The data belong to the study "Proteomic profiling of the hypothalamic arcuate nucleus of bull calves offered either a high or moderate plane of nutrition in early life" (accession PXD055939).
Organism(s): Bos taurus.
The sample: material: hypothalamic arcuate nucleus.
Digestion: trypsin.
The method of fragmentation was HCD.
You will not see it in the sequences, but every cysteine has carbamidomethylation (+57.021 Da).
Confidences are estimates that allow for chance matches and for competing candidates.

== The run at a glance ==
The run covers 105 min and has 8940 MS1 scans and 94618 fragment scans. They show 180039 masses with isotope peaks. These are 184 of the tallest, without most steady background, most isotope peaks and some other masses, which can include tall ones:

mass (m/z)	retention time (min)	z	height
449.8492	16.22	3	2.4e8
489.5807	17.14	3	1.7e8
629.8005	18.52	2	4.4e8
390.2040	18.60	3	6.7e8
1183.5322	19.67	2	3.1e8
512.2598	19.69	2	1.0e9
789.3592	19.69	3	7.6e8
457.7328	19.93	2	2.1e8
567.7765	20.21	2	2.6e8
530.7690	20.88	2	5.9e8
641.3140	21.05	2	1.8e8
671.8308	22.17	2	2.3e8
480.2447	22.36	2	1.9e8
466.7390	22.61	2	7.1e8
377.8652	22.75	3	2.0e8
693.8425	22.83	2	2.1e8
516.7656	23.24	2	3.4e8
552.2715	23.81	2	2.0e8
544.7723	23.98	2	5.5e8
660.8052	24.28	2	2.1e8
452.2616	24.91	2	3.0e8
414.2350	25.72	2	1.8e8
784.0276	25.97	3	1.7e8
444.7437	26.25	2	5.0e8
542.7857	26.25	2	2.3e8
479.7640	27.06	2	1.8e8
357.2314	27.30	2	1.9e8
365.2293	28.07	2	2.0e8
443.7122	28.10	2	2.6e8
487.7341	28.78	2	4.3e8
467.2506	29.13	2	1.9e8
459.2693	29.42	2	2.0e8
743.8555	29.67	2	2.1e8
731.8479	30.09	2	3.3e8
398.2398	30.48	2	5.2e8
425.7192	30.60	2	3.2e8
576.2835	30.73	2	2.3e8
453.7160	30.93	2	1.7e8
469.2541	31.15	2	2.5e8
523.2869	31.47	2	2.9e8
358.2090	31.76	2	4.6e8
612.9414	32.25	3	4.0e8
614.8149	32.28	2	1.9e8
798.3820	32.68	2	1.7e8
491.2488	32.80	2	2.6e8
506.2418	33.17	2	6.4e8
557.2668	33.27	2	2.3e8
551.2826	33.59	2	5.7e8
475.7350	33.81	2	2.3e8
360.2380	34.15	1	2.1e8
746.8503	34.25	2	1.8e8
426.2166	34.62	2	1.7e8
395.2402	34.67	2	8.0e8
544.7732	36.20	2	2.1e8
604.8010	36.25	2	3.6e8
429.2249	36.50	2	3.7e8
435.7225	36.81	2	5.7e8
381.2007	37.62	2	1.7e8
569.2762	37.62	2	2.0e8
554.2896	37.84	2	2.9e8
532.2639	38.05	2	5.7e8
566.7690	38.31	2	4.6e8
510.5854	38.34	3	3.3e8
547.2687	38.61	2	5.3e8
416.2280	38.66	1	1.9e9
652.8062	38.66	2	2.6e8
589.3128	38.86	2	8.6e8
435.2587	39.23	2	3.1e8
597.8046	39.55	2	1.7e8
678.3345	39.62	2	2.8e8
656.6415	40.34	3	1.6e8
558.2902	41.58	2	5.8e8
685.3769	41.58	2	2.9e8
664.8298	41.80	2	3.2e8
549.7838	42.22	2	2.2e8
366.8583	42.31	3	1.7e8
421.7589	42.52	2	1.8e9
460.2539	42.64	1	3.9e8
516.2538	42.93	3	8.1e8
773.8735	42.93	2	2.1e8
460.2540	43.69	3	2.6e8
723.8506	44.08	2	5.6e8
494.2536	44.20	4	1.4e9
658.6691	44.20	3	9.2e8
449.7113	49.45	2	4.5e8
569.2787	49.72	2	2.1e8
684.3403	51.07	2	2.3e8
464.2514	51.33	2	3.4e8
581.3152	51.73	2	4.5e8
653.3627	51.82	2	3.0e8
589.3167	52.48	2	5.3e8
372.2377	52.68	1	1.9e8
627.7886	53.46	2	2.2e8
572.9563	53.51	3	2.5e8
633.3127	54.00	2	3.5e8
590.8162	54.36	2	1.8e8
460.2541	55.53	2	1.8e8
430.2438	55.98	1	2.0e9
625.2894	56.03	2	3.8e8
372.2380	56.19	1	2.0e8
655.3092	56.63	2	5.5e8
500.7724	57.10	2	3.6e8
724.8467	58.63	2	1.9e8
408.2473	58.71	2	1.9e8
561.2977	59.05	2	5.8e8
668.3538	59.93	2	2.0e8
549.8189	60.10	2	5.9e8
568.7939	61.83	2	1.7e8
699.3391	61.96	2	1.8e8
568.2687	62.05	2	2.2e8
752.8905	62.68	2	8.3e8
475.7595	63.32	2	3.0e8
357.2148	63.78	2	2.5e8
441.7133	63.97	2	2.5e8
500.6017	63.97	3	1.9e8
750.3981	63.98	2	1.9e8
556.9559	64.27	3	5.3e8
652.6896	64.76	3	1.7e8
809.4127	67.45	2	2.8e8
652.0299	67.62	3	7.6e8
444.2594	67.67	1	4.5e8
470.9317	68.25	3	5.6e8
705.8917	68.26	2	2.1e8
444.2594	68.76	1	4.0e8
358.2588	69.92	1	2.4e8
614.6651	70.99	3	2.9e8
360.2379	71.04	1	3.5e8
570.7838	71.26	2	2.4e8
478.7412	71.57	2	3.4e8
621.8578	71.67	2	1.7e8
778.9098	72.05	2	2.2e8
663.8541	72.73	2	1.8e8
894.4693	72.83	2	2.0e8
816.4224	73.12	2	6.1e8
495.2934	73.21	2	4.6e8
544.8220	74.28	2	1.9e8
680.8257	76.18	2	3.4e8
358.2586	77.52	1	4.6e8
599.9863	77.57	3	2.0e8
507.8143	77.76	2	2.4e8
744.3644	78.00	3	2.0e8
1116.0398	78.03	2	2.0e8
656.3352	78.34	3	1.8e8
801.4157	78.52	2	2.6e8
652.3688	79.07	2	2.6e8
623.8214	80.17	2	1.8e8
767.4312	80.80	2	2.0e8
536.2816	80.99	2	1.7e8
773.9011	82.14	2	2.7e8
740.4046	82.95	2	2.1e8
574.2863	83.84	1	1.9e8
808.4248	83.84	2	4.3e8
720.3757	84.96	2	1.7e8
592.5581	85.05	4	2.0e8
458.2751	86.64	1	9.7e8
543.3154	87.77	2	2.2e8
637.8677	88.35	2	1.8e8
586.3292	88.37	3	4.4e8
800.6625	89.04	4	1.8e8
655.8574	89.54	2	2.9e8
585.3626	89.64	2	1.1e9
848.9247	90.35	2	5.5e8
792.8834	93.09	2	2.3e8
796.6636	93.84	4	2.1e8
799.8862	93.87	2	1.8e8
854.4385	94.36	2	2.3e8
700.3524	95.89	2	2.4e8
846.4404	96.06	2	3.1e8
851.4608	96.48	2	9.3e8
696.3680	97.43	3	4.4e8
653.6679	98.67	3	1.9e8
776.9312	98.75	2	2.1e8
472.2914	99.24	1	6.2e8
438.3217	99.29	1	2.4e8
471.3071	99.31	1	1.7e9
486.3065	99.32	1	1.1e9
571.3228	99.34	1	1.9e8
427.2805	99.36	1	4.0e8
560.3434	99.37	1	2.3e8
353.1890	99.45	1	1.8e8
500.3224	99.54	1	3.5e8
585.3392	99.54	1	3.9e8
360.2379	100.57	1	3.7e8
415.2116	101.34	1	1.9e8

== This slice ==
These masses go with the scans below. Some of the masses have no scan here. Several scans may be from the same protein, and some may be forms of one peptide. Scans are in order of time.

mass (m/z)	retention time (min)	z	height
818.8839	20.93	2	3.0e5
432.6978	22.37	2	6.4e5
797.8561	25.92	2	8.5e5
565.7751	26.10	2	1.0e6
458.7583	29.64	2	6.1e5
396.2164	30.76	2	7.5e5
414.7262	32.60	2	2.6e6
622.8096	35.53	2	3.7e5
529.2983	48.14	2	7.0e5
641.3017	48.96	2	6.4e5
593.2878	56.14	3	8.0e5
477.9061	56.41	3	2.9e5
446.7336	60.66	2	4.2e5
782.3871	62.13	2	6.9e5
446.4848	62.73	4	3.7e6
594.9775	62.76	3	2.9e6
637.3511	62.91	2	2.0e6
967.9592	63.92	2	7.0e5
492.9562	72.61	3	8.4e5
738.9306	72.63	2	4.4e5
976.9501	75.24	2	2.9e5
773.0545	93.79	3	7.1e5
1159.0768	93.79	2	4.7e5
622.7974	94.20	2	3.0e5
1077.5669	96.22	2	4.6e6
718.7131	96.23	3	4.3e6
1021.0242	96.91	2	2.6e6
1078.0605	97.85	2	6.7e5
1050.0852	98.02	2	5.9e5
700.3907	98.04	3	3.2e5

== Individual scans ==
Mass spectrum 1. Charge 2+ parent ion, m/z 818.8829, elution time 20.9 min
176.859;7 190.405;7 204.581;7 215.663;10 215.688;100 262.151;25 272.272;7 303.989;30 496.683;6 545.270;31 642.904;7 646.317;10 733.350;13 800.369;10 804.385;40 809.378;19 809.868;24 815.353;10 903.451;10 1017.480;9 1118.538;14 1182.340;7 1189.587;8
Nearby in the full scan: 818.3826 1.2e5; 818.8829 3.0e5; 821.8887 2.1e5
Peptide matches:
1. QSSGSATNVASTPADSR at M+1 (very strong)
From: CLIP-associating protein 1 (CLASP1, G3N2Y5)
Annotated peaks: 804.385 = y8 | 545.270 = y5 | 262.151 = y2 | 809.868 = precursor-17^2 | 809.378 = precursor-18^2 | 1118.538 = y11 | 733.350 = y7 | 903.451 = y9 | 815.353 = b9-17 | 646.317 = y6 | 1017.480 = y10 | 1189.587 = y12

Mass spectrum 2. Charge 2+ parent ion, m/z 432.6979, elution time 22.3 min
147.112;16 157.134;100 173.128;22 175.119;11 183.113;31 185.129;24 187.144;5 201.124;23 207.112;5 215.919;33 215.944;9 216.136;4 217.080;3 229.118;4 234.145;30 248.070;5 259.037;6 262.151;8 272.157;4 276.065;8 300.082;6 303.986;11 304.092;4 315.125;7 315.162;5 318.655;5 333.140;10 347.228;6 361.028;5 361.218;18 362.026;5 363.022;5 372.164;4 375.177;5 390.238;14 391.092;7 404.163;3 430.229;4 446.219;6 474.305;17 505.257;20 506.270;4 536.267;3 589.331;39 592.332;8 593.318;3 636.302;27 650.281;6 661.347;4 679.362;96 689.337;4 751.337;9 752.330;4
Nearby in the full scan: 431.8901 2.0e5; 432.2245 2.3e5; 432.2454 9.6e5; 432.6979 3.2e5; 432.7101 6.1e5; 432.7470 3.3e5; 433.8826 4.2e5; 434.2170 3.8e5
Peptide matches:
1. DCDIVSR (very strong)
From: CLIP-associating protein 1 (CLASP1, G3N2Y5)
Annotated peaks: 589.331 = y5 | 361.218 = y3 | 474.305 = y4 | 175.119 = y1 | 276.065 = b2 | 262.151 = y2 | 391.092 = b3 | 248.070 = a2

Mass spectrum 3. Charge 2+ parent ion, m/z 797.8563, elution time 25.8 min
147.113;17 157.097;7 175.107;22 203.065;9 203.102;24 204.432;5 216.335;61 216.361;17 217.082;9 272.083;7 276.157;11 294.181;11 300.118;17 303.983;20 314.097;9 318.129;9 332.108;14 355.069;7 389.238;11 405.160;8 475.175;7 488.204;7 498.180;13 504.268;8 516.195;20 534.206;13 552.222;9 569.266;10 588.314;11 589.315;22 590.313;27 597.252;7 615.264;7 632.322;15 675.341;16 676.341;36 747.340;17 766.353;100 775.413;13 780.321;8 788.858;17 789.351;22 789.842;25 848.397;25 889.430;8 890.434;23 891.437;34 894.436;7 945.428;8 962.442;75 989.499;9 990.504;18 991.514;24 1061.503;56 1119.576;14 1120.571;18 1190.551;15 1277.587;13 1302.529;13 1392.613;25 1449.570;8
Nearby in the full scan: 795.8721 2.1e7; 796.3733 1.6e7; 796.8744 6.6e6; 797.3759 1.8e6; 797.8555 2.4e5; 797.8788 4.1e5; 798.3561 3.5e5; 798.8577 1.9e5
Peptide matches:
1. TTDSEVNTDQDIEK (very strong)
From: Ring finger protein 214 (RNF214, A0AAA9TSF9)
Annotated peaks: 962.442 = y8 | 1061.503 = y9 | 1392.613 = y12 | 848.397 = y7 | 203.102 = b2 | 175.107 = a2 | 789.351 = precursor-17^2 | 516.195 = b5-18 | 147.113 = y1 | 747.340 = y6 | 300.118 = b3-18 | 788.858 = precursor-18^2 | 632.322 = y5 | 1190.551 = y10 | 332.108 = int DSE | 1302.529 = b12-17 | 534.206 = b5 | 1277.587 = y11 | 389.238 = y3 | 276.157 = y2 | 203.065 = int DS | 217.082 = int TD | 318.129 = b3 | 314.097 = int DSE-18 | 504.268 = y4 | 945.428 = y8-17 | 405.160 = b4 | 615.264 = b6-18

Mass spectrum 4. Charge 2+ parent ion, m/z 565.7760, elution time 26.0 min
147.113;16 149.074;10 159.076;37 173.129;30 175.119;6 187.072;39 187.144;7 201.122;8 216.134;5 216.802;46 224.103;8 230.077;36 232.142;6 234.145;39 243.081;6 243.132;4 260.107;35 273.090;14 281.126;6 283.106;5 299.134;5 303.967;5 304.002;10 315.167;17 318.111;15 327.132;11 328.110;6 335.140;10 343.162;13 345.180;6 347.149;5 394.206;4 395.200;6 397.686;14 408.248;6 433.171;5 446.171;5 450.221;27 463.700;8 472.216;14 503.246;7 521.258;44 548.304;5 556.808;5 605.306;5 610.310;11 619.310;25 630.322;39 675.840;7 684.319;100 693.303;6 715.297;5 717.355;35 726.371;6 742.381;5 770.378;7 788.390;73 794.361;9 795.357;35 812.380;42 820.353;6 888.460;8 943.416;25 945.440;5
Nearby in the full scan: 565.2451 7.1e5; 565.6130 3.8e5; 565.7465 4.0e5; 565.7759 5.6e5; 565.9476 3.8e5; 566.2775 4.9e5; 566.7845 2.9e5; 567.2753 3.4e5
Peptide matches:
1. DGGIASPATEGR (very strong)
From: CLIP-associating protein 1 (CLASP1, G3N2Y5)
Annotated peaks: 788.390 = y8 | 630.322 = y6 | 230.077 = b3 | 717.355 = y7 | 315.167 = a4 | 343.162 = b4 | 770.378 = b9 | 175.119 = y1 | 232.142 = y2 | 742.381 = a9
Probable co-eluting peptide: DAMQYASESK, charge 2, m/z 565.25; its peaks: 147.113 = y1 | 187.072 = b2 | 234.145 = y2 | 318.111 = b3 | 446.171 = b4 | 450.221 = y4 | 521.258 = y5 | 684.319 = y6 | 812.380 = y7 | 943.416 = y8

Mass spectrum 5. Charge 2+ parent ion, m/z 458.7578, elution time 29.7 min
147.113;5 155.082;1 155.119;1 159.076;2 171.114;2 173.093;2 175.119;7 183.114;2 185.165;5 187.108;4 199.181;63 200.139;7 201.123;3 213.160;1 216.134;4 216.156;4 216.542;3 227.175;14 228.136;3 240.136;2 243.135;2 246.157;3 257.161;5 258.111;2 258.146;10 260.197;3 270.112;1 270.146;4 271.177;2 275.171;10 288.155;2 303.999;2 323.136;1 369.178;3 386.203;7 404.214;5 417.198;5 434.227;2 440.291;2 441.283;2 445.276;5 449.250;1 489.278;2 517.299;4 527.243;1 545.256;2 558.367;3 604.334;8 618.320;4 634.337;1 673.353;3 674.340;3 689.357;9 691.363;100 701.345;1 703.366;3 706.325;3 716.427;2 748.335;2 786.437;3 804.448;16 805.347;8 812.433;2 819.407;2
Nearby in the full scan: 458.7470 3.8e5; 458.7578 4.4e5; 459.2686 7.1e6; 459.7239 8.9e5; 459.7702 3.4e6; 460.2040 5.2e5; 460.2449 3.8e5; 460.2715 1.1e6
Peptide matches:
1. EASALGIQK (strong)
From: Glutamate receptor (GRIK3, F1MCM2)
Annotated peaks: 275.171 = y2 | 258.146 = y2-17 | 445.276 = y4 | 147.113 = y1 | 257.161 = y2-18 | 558.367 = y5 | 716.427 = y7 | 173.093 = a2 | 270.112 = b3-18
Probable co-eluting peptide: IISSIEQK, charge 2, m/z 459.27; its peaks: 227.175 = b2 | 404.214 = y3 | 517.299 = y4 | 604.334 = y5 | 691.363 = y6 | 804.448 = y7

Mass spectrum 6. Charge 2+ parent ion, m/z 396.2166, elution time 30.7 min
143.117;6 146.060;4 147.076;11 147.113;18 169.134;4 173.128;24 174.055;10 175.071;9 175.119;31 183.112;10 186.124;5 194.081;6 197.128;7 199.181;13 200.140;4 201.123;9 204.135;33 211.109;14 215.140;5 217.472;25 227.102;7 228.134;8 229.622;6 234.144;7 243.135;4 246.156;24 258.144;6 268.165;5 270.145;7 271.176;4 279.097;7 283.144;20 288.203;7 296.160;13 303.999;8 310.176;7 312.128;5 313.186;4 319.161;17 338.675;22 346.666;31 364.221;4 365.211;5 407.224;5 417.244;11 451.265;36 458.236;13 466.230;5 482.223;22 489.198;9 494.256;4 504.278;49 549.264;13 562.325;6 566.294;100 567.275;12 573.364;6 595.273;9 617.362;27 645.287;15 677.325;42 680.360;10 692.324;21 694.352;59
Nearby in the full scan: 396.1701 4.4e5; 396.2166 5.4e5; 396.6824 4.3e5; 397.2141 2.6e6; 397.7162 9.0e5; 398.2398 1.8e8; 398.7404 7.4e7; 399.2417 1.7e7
Peptide matches:
1. SSLSLER (weak)
2. SSLSELR (very weak)
The fragments do not clearly separate these candidates.
Annotated peaks (first sequence): 504.278 = y4 | 175.119 = y1 | 617.362 = y5 | 417.244 = y3 | 147.076 = a2 | 175.071 = b2 | 270.145 = b3-18

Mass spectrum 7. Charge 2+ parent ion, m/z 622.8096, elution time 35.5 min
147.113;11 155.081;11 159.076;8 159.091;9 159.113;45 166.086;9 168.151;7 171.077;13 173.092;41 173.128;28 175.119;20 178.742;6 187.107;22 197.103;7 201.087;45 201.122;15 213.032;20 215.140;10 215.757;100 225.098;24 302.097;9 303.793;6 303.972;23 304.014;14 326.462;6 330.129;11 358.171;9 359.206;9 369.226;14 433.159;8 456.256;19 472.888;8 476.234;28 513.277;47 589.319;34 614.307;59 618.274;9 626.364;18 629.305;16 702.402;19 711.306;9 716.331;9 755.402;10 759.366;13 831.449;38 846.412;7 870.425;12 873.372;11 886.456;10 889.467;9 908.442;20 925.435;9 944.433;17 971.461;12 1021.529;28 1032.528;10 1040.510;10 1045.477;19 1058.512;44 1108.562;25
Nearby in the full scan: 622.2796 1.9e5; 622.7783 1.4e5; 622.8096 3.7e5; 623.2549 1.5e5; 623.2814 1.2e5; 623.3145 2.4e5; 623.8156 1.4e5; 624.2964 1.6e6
Peptide matches:
1. SVSTDELGPPSR (very strong)
From: Phospholipid phosphatase-related protein type 3 (PLPPR3, A0A3Q1M4L7)
Annotated peaks: 513.277 = y5 | 159.113 = a2 | 1058.512 = y10 | 187.107 = b2 | 175.119 = y1 | 456.256 = y4 | 626.364 = y6 | 870.425 = y8 | 1040.510 = y10-18 | 755.402 = y7 | 359.206 = y3 | 433.159 = int STDE

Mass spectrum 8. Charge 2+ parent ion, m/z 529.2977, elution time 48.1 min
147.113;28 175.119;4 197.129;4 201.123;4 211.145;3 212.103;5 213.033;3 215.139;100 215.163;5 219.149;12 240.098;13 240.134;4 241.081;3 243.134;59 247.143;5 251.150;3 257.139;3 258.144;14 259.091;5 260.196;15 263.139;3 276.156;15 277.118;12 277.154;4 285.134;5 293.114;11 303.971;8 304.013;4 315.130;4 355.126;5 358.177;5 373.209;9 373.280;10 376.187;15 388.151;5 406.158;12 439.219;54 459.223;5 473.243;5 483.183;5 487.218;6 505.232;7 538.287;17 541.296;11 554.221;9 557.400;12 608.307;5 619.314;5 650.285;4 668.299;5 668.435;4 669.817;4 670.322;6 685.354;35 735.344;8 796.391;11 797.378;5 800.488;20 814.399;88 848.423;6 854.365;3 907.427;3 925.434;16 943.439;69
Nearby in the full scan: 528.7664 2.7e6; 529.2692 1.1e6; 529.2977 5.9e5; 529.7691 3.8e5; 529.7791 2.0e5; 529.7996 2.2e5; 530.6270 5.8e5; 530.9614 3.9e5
Peptide matches:
1. EQDQALLLK (very strong)
From: CLIP-associating protein 1 (CLASP1, G3N2Y5)
Annotated peaks: 147.113 = y1 | 800.488 = y7 | 260.196 = y2 | 240.098 = b2-18 | 557.400 = y5 | 373.280 = y3 | 554.221 = b5-18 | 355.126 = b3-18 | 483.183 = b4-18 | 668.435 = y6-17 | 241.081 = b2-17

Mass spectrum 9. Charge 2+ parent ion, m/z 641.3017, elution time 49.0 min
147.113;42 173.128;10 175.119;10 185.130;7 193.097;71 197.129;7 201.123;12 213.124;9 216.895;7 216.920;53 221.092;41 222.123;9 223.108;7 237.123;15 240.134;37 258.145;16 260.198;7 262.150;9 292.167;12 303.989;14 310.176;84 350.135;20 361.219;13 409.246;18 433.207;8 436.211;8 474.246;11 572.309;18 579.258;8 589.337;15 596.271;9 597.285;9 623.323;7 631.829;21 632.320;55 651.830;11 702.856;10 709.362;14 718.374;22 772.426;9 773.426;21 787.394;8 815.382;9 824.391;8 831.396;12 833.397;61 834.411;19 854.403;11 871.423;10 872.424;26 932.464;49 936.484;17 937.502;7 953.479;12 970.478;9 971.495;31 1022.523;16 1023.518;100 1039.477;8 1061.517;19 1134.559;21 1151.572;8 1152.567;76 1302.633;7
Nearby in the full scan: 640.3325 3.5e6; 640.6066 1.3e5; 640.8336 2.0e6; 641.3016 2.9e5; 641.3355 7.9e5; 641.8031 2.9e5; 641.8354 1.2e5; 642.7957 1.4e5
Peptide matches:
1. GYEVDEDIVSR (very strong)
From: Torsin-1A (TOR1A, A0A3Q1MQM0)
Annotated peaks: 193.097 = a2 | 833.397 = y7 | 932.464 = y8 | 221.092 = b2 | 718.374 = y6 | 350.135 = b3 | 1061.517 = y9 | 572.309 = y5-17 | 589.337 = y5 | 361.219 = y3 | 175.119 = y1 | 815.382 = y7-18 | 262.150 = y2
Probable co-eluting peptide: KESYSIYVYK, charge 2, m/z 640.33; its peaks: 147.113 = y1 | 258.145 = b2 | 310.176 = y2 | 409.246 = y3 | 772.426 = y6 | 871.423 = b7 | 1022.523 = y8

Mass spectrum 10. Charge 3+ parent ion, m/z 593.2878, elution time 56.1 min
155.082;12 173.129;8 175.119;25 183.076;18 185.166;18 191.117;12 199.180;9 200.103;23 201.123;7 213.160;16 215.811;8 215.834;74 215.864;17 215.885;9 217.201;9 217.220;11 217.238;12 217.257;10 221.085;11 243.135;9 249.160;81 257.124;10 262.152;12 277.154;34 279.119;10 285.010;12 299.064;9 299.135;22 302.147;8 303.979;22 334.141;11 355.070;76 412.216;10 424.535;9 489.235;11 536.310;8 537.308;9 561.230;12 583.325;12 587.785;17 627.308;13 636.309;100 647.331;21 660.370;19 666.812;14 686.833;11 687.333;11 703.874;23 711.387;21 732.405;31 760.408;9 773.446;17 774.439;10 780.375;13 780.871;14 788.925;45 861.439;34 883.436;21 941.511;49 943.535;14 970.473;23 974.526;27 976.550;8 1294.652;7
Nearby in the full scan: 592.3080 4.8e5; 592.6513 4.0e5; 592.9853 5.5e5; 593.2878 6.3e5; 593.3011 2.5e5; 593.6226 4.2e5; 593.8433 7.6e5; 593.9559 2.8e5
Peptide matches:
1. YLETPGFSGDGAHALSR (very strong)
From: Protein N-lysine methyltransferase METTL21D (VCPKMT, A0AAF6DLF8)
Annotated peaks: 636.309 = y13^2 | 249.160 = a2 | 277.154 = b2 | 175.119 = y1 | 970.473 = y10 | 883.436 = y9 | 711.387 = y7 | 587.785 = y12^2 | 627.308 = y13-18^2 | 262.152 = y2 | 561.230 = int PGFSGD | 583.325 = y5 | 687.333 = y14^2 M+1 | 489.235 = b4-18 | 686.833 = y14^2 | 302.147 = int PGF

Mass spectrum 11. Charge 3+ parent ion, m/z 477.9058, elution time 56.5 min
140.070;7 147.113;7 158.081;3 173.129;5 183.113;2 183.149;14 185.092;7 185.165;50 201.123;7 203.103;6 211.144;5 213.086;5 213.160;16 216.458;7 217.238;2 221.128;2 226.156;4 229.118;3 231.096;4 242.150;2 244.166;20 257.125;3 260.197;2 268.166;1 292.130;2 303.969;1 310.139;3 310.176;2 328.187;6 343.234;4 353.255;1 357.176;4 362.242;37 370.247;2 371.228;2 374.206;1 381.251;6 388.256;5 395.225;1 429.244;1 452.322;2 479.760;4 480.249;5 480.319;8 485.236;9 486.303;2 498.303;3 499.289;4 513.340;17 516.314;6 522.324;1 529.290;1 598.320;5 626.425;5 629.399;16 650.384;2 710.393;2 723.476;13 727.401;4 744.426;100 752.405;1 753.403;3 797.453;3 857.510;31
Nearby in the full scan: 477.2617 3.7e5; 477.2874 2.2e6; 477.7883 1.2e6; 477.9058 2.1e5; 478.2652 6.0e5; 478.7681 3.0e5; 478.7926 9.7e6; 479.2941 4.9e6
Peptide matches:
1. ENMVTFSHTLPR (moderate)
From: Phospholipid phosphatase-related protein type 3 (PLPPR3, A0A3Q1M4L7), if the peptide is right
Annotated peaks: 479.760 = y8^2 | 710.393 = y6 | 486.303 = y4 | 529.290 = y9^2

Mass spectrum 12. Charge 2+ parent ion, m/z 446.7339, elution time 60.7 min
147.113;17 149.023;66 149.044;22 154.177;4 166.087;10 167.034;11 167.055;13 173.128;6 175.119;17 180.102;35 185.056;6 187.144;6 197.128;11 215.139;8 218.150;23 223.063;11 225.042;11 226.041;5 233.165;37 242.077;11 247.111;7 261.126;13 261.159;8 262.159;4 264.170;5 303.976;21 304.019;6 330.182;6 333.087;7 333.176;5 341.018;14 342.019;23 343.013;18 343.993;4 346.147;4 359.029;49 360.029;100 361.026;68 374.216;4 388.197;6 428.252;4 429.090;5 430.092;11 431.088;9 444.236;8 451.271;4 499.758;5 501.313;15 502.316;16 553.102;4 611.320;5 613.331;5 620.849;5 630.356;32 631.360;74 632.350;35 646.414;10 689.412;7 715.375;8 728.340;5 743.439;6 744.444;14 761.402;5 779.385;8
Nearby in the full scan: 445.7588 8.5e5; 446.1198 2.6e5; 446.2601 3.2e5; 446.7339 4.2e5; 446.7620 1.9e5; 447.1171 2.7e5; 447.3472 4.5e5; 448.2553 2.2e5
Peptide matches:
1. LM[Oxidation]LWDAK (strong)
From: E3 ubiquitin-protein ligase (UBR1, E1BIW0)
Annotated peaks: 632.350 = y5 | 218.150 = y2 | 147.113 = y1 | 261.126 = b2 | 197.128 = b2-64 | 779.385 = y6 | 715.375 = y6-64 | 611.320 = b5-64 | 333.176 = y3 | 728.340 = b6-18 | 374.216 = b3

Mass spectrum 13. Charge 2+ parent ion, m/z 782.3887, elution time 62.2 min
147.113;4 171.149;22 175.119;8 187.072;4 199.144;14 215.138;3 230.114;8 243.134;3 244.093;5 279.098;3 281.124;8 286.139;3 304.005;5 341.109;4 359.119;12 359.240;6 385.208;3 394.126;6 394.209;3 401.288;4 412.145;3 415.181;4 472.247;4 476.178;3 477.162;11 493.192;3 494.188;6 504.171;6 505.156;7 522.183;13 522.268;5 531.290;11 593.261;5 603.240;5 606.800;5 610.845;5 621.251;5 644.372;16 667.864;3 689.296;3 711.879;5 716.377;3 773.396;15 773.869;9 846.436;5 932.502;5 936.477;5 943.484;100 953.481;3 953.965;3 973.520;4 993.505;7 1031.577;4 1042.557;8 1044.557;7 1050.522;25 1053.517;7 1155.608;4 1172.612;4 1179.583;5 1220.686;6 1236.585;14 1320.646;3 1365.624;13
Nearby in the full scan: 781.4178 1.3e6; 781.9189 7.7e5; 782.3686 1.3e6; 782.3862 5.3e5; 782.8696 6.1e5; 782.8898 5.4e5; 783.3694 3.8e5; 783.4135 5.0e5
Peptide matches:
1. VVEGEGGYELGDLAR (very strong)
From: Phospholipid phosphatase-related protein type 3 (PLPPR3, A0A3Q1M4L7)
Annotated peaks: 1050.522 = y10 | 171.149 = a2 | 644.372 = y6 | 199.144 = b2 | 1236.585 = y12 | 1365.624 = y13 | 531.290 = y5 | 773.869 = precursor-17^2 | 175.119 = y1 | 993.505 = y9 | 359.240 = y3 | 936.477 = y8 | 415.181 = int VEGE | 385.208 = b4 | 286.139 = int VEG
Probable co-eluting peptide: QDDYVPSDQDLLR, charge 2, m/z 782.37; its peaks: 244.093 = b2 | 359.119 = b3 | 401.288 = y3 | 522.183 = b4 | 621.251 = b5 | 846.436 = y7 | 943.484 = y8 | 1042.557 = y9 | 1320.646 = y11

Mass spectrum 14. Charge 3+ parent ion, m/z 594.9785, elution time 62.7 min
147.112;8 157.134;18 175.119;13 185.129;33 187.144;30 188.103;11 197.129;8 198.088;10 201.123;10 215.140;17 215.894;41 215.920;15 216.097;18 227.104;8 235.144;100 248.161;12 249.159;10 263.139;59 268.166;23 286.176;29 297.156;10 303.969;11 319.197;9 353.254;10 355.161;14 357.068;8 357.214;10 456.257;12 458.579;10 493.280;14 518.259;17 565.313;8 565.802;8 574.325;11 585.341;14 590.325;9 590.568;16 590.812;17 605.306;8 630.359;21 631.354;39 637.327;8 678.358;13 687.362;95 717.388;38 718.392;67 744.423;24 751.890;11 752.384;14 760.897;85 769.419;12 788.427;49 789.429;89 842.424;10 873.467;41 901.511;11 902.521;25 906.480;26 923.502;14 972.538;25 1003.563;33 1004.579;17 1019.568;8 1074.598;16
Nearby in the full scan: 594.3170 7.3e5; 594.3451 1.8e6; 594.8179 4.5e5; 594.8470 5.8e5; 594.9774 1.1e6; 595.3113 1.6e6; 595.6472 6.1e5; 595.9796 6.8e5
Peptide matches:
1. VYFPEQIHDVVHATK (very strong)
From: Neutral cholesterol ester hydrolase 1 (NCEH1, Q1JQE6)
Annotated peaks: 235.144 = a2 | 687.362 = y12^2 | 760.897 = y13^2 | 263.139 = b2 | 906.480 = y8 | 355.161 = int PEQ | 678.358 = y12-18^2 | 248.161 = y2 | 769.419 = y7 | 456.257 = y4 | 751.890 = y13-18^2 | 842.424 = y14^2 | 458.579 = y12^3 | 319.197 = y3 | 565.313 = y10-18^2 | 147.112 = y1 | 605.306 = int PEQIH | 1019.568 = y9 | 565.802 = y10-17^2
Probable co-eluting peptide: IATLASGLEVGR, charge 2, m/z 593.84; its peaks: 175.119 = y1 | 185.129 = b2 | 286.176 = b3 | 630.359 = y6 | 717.388 = y7 | 788.427 = y8 | 901.511 = y9

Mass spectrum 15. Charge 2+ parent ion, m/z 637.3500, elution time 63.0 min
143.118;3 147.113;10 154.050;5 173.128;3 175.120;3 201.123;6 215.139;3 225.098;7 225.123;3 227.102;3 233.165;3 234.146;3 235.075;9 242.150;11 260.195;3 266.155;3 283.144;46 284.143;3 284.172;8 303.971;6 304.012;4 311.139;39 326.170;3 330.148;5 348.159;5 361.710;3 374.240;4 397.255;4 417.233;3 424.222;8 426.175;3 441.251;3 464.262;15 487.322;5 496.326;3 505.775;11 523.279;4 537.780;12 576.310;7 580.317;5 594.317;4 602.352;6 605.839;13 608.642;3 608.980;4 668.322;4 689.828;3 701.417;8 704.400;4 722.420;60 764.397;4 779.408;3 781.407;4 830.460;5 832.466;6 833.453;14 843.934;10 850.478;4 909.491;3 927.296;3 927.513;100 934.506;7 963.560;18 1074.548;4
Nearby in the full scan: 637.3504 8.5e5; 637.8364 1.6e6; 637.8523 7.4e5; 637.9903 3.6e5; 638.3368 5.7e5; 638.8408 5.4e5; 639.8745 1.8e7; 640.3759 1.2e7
Peptide matches:
1. YFLQPEVLHK (very strong)
From: Neutral cholesterol ester hydrolase 1 (NCEH1, Q1JQE6)
Annotated peaks: 722.420 = y6 | 283.144 = a2 | 311.139 = b2 | 963.560 = y8 | 833.453 = y7-17 | 147.113 = y1 | 424.222 = b3 | 284.172 = y2 | 576.310 = int PEVLH | 832.466 = y7-18 | 397.255 = y3 | 850.478 = y7 | 361.710 = y6^2 | 326.170 = int PEV | 417.233 = y7-17^2 | 496.326 = y4

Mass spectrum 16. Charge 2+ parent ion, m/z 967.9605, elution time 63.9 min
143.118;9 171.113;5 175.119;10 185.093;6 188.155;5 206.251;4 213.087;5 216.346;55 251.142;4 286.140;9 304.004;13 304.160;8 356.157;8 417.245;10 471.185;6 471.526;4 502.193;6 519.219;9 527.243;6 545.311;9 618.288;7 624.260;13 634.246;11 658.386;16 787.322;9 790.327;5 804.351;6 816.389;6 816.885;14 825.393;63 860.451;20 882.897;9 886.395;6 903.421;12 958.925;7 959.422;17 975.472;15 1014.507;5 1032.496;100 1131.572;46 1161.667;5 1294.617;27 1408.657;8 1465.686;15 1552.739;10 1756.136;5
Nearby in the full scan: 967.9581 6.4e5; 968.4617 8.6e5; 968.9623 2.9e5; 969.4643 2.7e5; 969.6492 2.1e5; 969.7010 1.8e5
Peptide matches:
1. GIDPSGNYVGDSDLQLER (very strong)
From: Tubulin beta-3 chain (TUBB3, Q2T9S0)
Annotated peaks: 1032.496 = y9 | 825.393 = y15^2 | 1131.572 = y10 | 1294.617 = y11 | 860.451 = y7 | 658.386 = y5 | 975.472 = y8 | 1465.686 = y13 | 816.885 = y15-17^2 | 624.260 = b7-17 | 903.421 = b9 | 1552.739 = y14 | 417.245 = y3 | 175.119 = y1 | 143.118 = a2 | 882.897 = y16^2 | 519.219 = int PSGNY | 286.140 = b3 | 545.311 = y4 | 787.322 = b8-17 | 304.160 = y2 | 1408.657 = y12 | 356.157 = int PSGN | 618.288 = int PSGNYV | 185.093 = int PS | 804.351 = b8 | 816.389 = y15-18^2 | 527.243 = b6 | 886.395 = b9-17 | 171.113 = b2 | 213.087 = int DP

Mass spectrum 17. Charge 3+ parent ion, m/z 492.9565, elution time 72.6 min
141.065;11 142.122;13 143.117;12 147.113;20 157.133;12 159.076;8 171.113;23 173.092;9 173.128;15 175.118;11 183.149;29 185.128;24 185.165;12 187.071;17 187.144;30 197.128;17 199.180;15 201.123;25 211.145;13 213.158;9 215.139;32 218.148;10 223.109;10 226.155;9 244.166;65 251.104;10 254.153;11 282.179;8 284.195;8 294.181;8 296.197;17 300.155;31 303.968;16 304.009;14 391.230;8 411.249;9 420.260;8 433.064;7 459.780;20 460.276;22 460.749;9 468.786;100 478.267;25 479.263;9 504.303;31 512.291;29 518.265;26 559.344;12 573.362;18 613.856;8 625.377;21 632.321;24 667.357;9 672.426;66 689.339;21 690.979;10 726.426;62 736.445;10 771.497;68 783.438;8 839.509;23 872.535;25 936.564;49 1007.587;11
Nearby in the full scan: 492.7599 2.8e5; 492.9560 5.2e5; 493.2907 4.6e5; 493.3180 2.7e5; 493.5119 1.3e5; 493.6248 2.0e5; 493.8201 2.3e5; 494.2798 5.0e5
Peptide matches:
1. ADLAVAPLTITHVR (very strong)
From: Glutamate receptor (GRIK3, F1MCM2)
Annotated peaks: 468.786 = y8^2 | 726.426 = y6 | 936.564 = y8 | 300.155 = b3 | 504.303 = y9^2 | 512.291 = y4 | 839.509 = y7 | 460.276 = y8-17^2 | 625.377 = y5 | 459.780 = y8-18^2 | 187.071 = b2 | 175.118 = y1 | 1007.587 = y9 | 411.249 = y3 | 420.260 = y7^2 | 282.179 = int APL | 284.195 = int LAV | 159.076 = a2

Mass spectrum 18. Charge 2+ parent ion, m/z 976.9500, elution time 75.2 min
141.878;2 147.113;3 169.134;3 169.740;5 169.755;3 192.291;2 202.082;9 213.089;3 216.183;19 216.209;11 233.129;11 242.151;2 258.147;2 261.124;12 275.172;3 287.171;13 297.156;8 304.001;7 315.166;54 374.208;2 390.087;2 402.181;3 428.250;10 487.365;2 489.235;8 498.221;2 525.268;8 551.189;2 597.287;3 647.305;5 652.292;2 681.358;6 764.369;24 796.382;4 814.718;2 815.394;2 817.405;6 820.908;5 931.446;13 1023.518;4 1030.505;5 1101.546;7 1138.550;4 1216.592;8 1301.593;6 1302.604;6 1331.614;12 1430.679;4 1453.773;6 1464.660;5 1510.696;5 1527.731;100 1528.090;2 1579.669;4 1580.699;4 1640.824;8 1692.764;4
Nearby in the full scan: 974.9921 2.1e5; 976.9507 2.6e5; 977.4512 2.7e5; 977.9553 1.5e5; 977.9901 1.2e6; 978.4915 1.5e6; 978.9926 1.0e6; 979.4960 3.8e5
Peptide matches:
1. PYLDYYDNLDGVSYQK (very strong)
From: Torsin-1A (TOR1A, A0A3Q1MQM0)
Annotated peaks: 261.124 = b2 | 233.129 = a2 | 489.235 = b4 | 525.268 = y4 | 1302.604 = y11 M+1 | 681.358 = y6 | 1301.593 = y11 | 1464.660 = y12 | 1579.669 = y13 | 1023.518 = y9 | 1692.764 = y14 | 796.382 = y7 | 1138.550 = y10 | 147.113 = y1 | 275.172 = y2 | 258.147 = y2-17 | 374.208 = b3 | 652.292 = b5

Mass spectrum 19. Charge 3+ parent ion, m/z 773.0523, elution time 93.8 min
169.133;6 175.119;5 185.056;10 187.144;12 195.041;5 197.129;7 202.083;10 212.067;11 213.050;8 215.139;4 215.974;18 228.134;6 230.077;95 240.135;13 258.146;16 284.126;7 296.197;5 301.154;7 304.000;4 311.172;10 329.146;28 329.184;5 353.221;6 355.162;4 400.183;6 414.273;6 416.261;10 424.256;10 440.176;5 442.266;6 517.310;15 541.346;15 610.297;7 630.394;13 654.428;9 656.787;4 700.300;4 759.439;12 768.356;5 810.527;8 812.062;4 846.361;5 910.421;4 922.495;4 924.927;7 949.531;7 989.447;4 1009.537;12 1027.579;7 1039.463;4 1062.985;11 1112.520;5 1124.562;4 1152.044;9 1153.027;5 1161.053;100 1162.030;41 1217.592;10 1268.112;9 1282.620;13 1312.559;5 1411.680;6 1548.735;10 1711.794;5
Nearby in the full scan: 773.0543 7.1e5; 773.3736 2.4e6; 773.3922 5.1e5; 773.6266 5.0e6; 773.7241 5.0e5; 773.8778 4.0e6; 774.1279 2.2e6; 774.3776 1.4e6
Peptide matches:
1. LSLQNCCLTEAGCGVLPGVLR (strong)
From: Ribonuclease inhibitor (RNH1, A0AAA9SSX1)
Annotated peaks: 541.346 = y5 | 424.256 = b4-18 | 654.428 = y6 | 810.527 = y8 | 1027.579 = y10 | 442.266 = b4 | 414.273 = a4 | 175.119 = y1 | 296.197 = b3-18 | 989.447 = b8
Probable co-eluting peptide: DNVAGVTLPVFEHYHEGTDSYELTGLAR, charge 4, m/z 773.38; its peaks: 230.077 = b2 | 329.146 = b3 | 400.183 = b4 | 416.261 = y4 | 517.310 = y5 | 630.394 = y6 | 759.439 = y7 | 922.495 = y8 | 1009.537 = y9 | 1124.562 = y10 | 1282.620 = y12 | 1548.735 = y14 | 1711.794 = y15

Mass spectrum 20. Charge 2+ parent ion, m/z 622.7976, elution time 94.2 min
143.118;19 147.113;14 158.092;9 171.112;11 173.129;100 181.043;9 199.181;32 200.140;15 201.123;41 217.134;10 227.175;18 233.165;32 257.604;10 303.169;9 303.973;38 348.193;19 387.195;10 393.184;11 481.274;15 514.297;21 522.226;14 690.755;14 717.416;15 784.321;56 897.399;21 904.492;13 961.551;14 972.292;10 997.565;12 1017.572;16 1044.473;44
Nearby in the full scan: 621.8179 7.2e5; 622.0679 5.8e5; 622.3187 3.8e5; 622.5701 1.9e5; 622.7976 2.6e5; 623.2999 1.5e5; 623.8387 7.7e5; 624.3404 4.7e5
Peptide matches:
1. SIFIFDEMDK (strong)
2. SLFLFDEMDK (very weak)
These differ only by I and L, which have the same mass.
From: Torsin-1A (TOR1A, A0A3Q1MQM0)
Annotated peaks (first sequence): 173.129 = a2 | 784.321 = y6 | 1044.473 = y8 | 201.123 = b2 | 897.399 = y7 | 348.193 = b3 | 147.113 = y1 | 522.226 = y4 | 393.184 = y3

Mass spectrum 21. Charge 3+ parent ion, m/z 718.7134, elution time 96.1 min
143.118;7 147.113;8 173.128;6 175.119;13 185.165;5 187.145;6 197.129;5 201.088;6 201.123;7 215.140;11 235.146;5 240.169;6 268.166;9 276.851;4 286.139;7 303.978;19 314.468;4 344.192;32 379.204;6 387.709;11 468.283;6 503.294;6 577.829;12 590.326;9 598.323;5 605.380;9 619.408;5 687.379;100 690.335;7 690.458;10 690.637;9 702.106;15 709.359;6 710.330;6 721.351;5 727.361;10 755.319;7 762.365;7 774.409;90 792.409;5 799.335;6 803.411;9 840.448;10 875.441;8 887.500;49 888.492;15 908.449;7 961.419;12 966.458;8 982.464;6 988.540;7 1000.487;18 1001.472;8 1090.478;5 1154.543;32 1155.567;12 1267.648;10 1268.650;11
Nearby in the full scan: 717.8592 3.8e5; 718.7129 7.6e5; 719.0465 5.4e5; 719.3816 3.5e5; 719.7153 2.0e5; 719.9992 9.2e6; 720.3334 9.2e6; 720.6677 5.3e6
Peptide matches:
1. LGDAGLAELCPGLLSPSSQLR (very strong)
From: Ribonuclease inhibitor (RNH1, A0AAA9SSX1)
Annotated peaks: 687.379 = y6 | 774.409 = y7 | 887.500 = y8 | 344.192 = y6^2 | 1154.543 = b12 | 1000.487 = b10 | 175.119 = y1 | 577.829 = y11^2 | 1268.650 = b13 M+1 | 387.709 = y7^2 | 1267.648 = b13 | 840.448 = b9 | 727.361 = b8 | 590.326 = y5 | 268.166 = int PGL | 201.123 = int LS | 286.139 = b3 | 143.118 = a2 | 982.464 = b10-18 | 468.283 = int PGLLS | 503.294 = y4 | 173.128 = int LS-28 | 709.359 = b8-18 | 201.088 = int AE | 598.323 = b7

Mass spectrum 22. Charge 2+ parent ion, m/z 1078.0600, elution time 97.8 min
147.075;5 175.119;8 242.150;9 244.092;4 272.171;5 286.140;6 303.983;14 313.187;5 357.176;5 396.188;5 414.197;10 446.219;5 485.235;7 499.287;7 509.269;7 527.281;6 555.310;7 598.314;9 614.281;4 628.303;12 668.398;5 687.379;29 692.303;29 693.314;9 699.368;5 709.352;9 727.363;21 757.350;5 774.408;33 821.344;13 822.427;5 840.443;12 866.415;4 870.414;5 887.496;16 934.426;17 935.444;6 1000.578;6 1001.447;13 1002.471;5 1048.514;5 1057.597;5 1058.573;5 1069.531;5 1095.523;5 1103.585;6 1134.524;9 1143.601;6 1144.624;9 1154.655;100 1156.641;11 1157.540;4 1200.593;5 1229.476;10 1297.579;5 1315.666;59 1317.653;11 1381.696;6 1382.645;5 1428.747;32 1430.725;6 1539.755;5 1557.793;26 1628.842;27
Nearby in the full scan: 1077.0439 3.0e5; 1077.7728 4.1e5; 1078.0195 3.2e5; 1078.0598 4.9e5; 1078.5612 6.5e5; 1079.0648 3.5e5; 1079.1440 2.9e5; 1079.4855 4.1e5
Peptide matches: unidentified

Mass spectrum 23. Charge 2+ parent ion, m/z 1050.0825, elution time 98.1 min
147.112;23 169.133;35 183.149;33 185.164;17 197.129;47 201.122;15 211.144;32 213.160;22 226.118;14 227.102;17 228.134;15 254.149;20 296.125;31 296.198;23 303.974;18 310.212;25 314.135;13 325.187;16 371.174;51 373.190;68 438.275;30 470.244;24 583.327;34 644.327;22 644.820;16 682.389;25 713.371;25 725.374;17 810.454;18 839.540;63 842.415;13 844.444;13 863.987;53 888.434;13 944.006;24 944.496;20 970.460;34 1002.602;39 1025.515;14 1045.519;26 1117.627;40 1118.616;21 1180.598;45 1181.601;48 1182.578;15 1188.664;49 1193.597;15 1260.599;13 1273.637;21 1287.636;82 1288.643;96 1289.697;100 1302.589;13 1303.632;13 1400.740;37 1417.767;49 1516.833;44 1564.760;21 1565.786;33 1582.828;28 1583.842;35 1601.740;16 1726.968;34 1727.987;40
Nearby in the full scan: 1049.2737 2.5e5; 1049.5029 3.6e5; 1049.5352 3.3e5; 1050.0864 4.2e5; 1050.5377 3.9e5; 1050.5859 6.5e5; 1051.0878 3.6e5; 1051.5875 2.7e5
Peptide matches:
1. VLCPIVQTADYPINLAAIK (very strong)
From: CLIP-associating protein 1 (CLASP1, G3N2Y5)
Annotated peaks: 1289.697 = y12 | 373.190 = b3 | 839.540 = y8 | 863.987 = y16^2 | 371.174 = int LCP | 1417.767 = y13 | 1188.664 = y11 | 1516.833 = y14 | 1117.627 = y10 | 1002.602 = y9 | 1400.740 = y13-17 | 1726.968 = y16 | 583.327 = b5 | 682.389 = b6 | 310.212 = int PIV | 944.006 = y17^2 | 470.244 = b4 | 147.112 = y1 | 213.160 = b2 | 810.454 = b7 | 185.164 = a2 | 325.187 = int PIN

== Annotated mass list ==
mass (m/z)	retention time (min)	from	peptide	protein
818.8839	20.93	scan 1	QSSGSATNVASTPADSR at M+1	CLASP1
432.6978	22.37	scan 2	DCDIVSR	CLASP1
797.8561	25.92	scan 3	TTDSEVNTDQDIEK	RNF214
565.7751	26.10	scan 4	DGGIASPATEGR	CLASP1
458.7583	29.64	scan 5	EASALGIQK	GRIK3
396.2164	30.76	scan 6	SSLSLER (only a guess)	-
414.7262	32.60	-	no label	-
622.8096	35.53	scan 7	SVSTDELGPPSR	PLPPR3
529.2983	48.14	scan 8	EQDQALLLK	CLASP1
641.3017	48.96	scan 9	GYEVDEDIVSR	TOR1A
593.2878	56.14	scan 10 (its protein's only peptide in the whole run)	YLETPGFSGDGAHALSR	VCPKMT (rests on one peptide)
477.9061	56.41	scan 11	ENMVTFSHTLPR (uncertain)	PLPPR3, if the peptide is right
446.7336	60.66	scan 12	LM[Oxidation]LWDAK	UBR1
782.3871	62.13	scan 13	VVEGEGGYELGDLAR	PLPPR3
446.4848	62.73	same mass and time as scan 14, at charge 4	VYFPEQIHDVVHATK	NCEH1
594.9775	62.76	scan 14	VYFPEQIHDVVHATK	NCEH1
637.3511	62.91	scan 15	YFLQPEVLHK	NCEH1
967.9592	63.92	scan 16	GIDPSGNYVGDSDLQLER	TUBB3
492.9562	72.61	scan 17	ADLAVAPLTITHVR	GRIK3
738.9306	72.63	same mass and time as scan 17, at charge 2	ADLAVAPLTITHVR	GRIK3
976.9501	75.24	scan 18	PYLDYYDNLDGVSYQK	TOR1A
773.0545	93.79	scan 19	LSLQNCCLTEAGCGVLPGVLR	RNH1
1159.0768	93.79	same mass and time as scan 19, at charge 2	LSLQNCCLTEAGCGVLPGVLR	RNH1
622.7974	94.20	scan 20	SIFIFDEMDK	TOR1A
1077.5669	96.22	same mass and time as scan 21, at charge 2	LGDAGLAELCPGLLSPSSQLR	RNH1
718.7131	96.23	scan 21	LGDAGLAELCPGLLSPSSQLR	RNH1
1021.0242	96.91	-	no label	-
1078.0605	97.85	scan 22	no label	-
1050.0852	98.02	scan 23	VLCPIVQTADYPINLAAIK	CLASP1
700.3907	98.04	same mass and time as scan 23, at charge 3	VLCPIVQTADYPINLAAIK	CLASP1

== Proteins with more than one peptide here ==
- Scans 1, 2, 4, 8 and 23: 5 peptides of CLIP-associating protein 1 (CLASP1, G3N2Y5). These scans cover residues 109-117, 645-661, 1233-1251 and 1449-1467 of its 1561 residues.
- Scans 5 and 17: 2 peptides of Glutamate receptor (GRIK3, F1MCM2). These scans cover residues 512-525 and 812-820 of its 919 residues.
- Scans 7 and 13: 2 peptides of Phospholipid phosphatase-related protein type 3 (PLPPR3, A0A3Q1M4L7). These scans cover residues 339-350 and 640-654 of its 737 residues. Scan 11 may belong here too.
- Scans 9, 18 and 20: 3 peptides of Torsin-1A (TOR1A, A0A3Q1MQM0). These scans cover residues 205-214, 225-240 and 329-339 of its 372 residues.
- Scans 14 and 15: 2 peptides of Neutral cholesterol ester hydrolase 1 (NCEH1, Q1JQE6). These scans cover residues 153-177 of its 408 residues.
- Scans 19 and 21: 2 peptides of Ribonuclease inhibitor (RNH1, A0AAA9SSX1). These scans cover residues 159-179 and 308-328 of its 530 residues.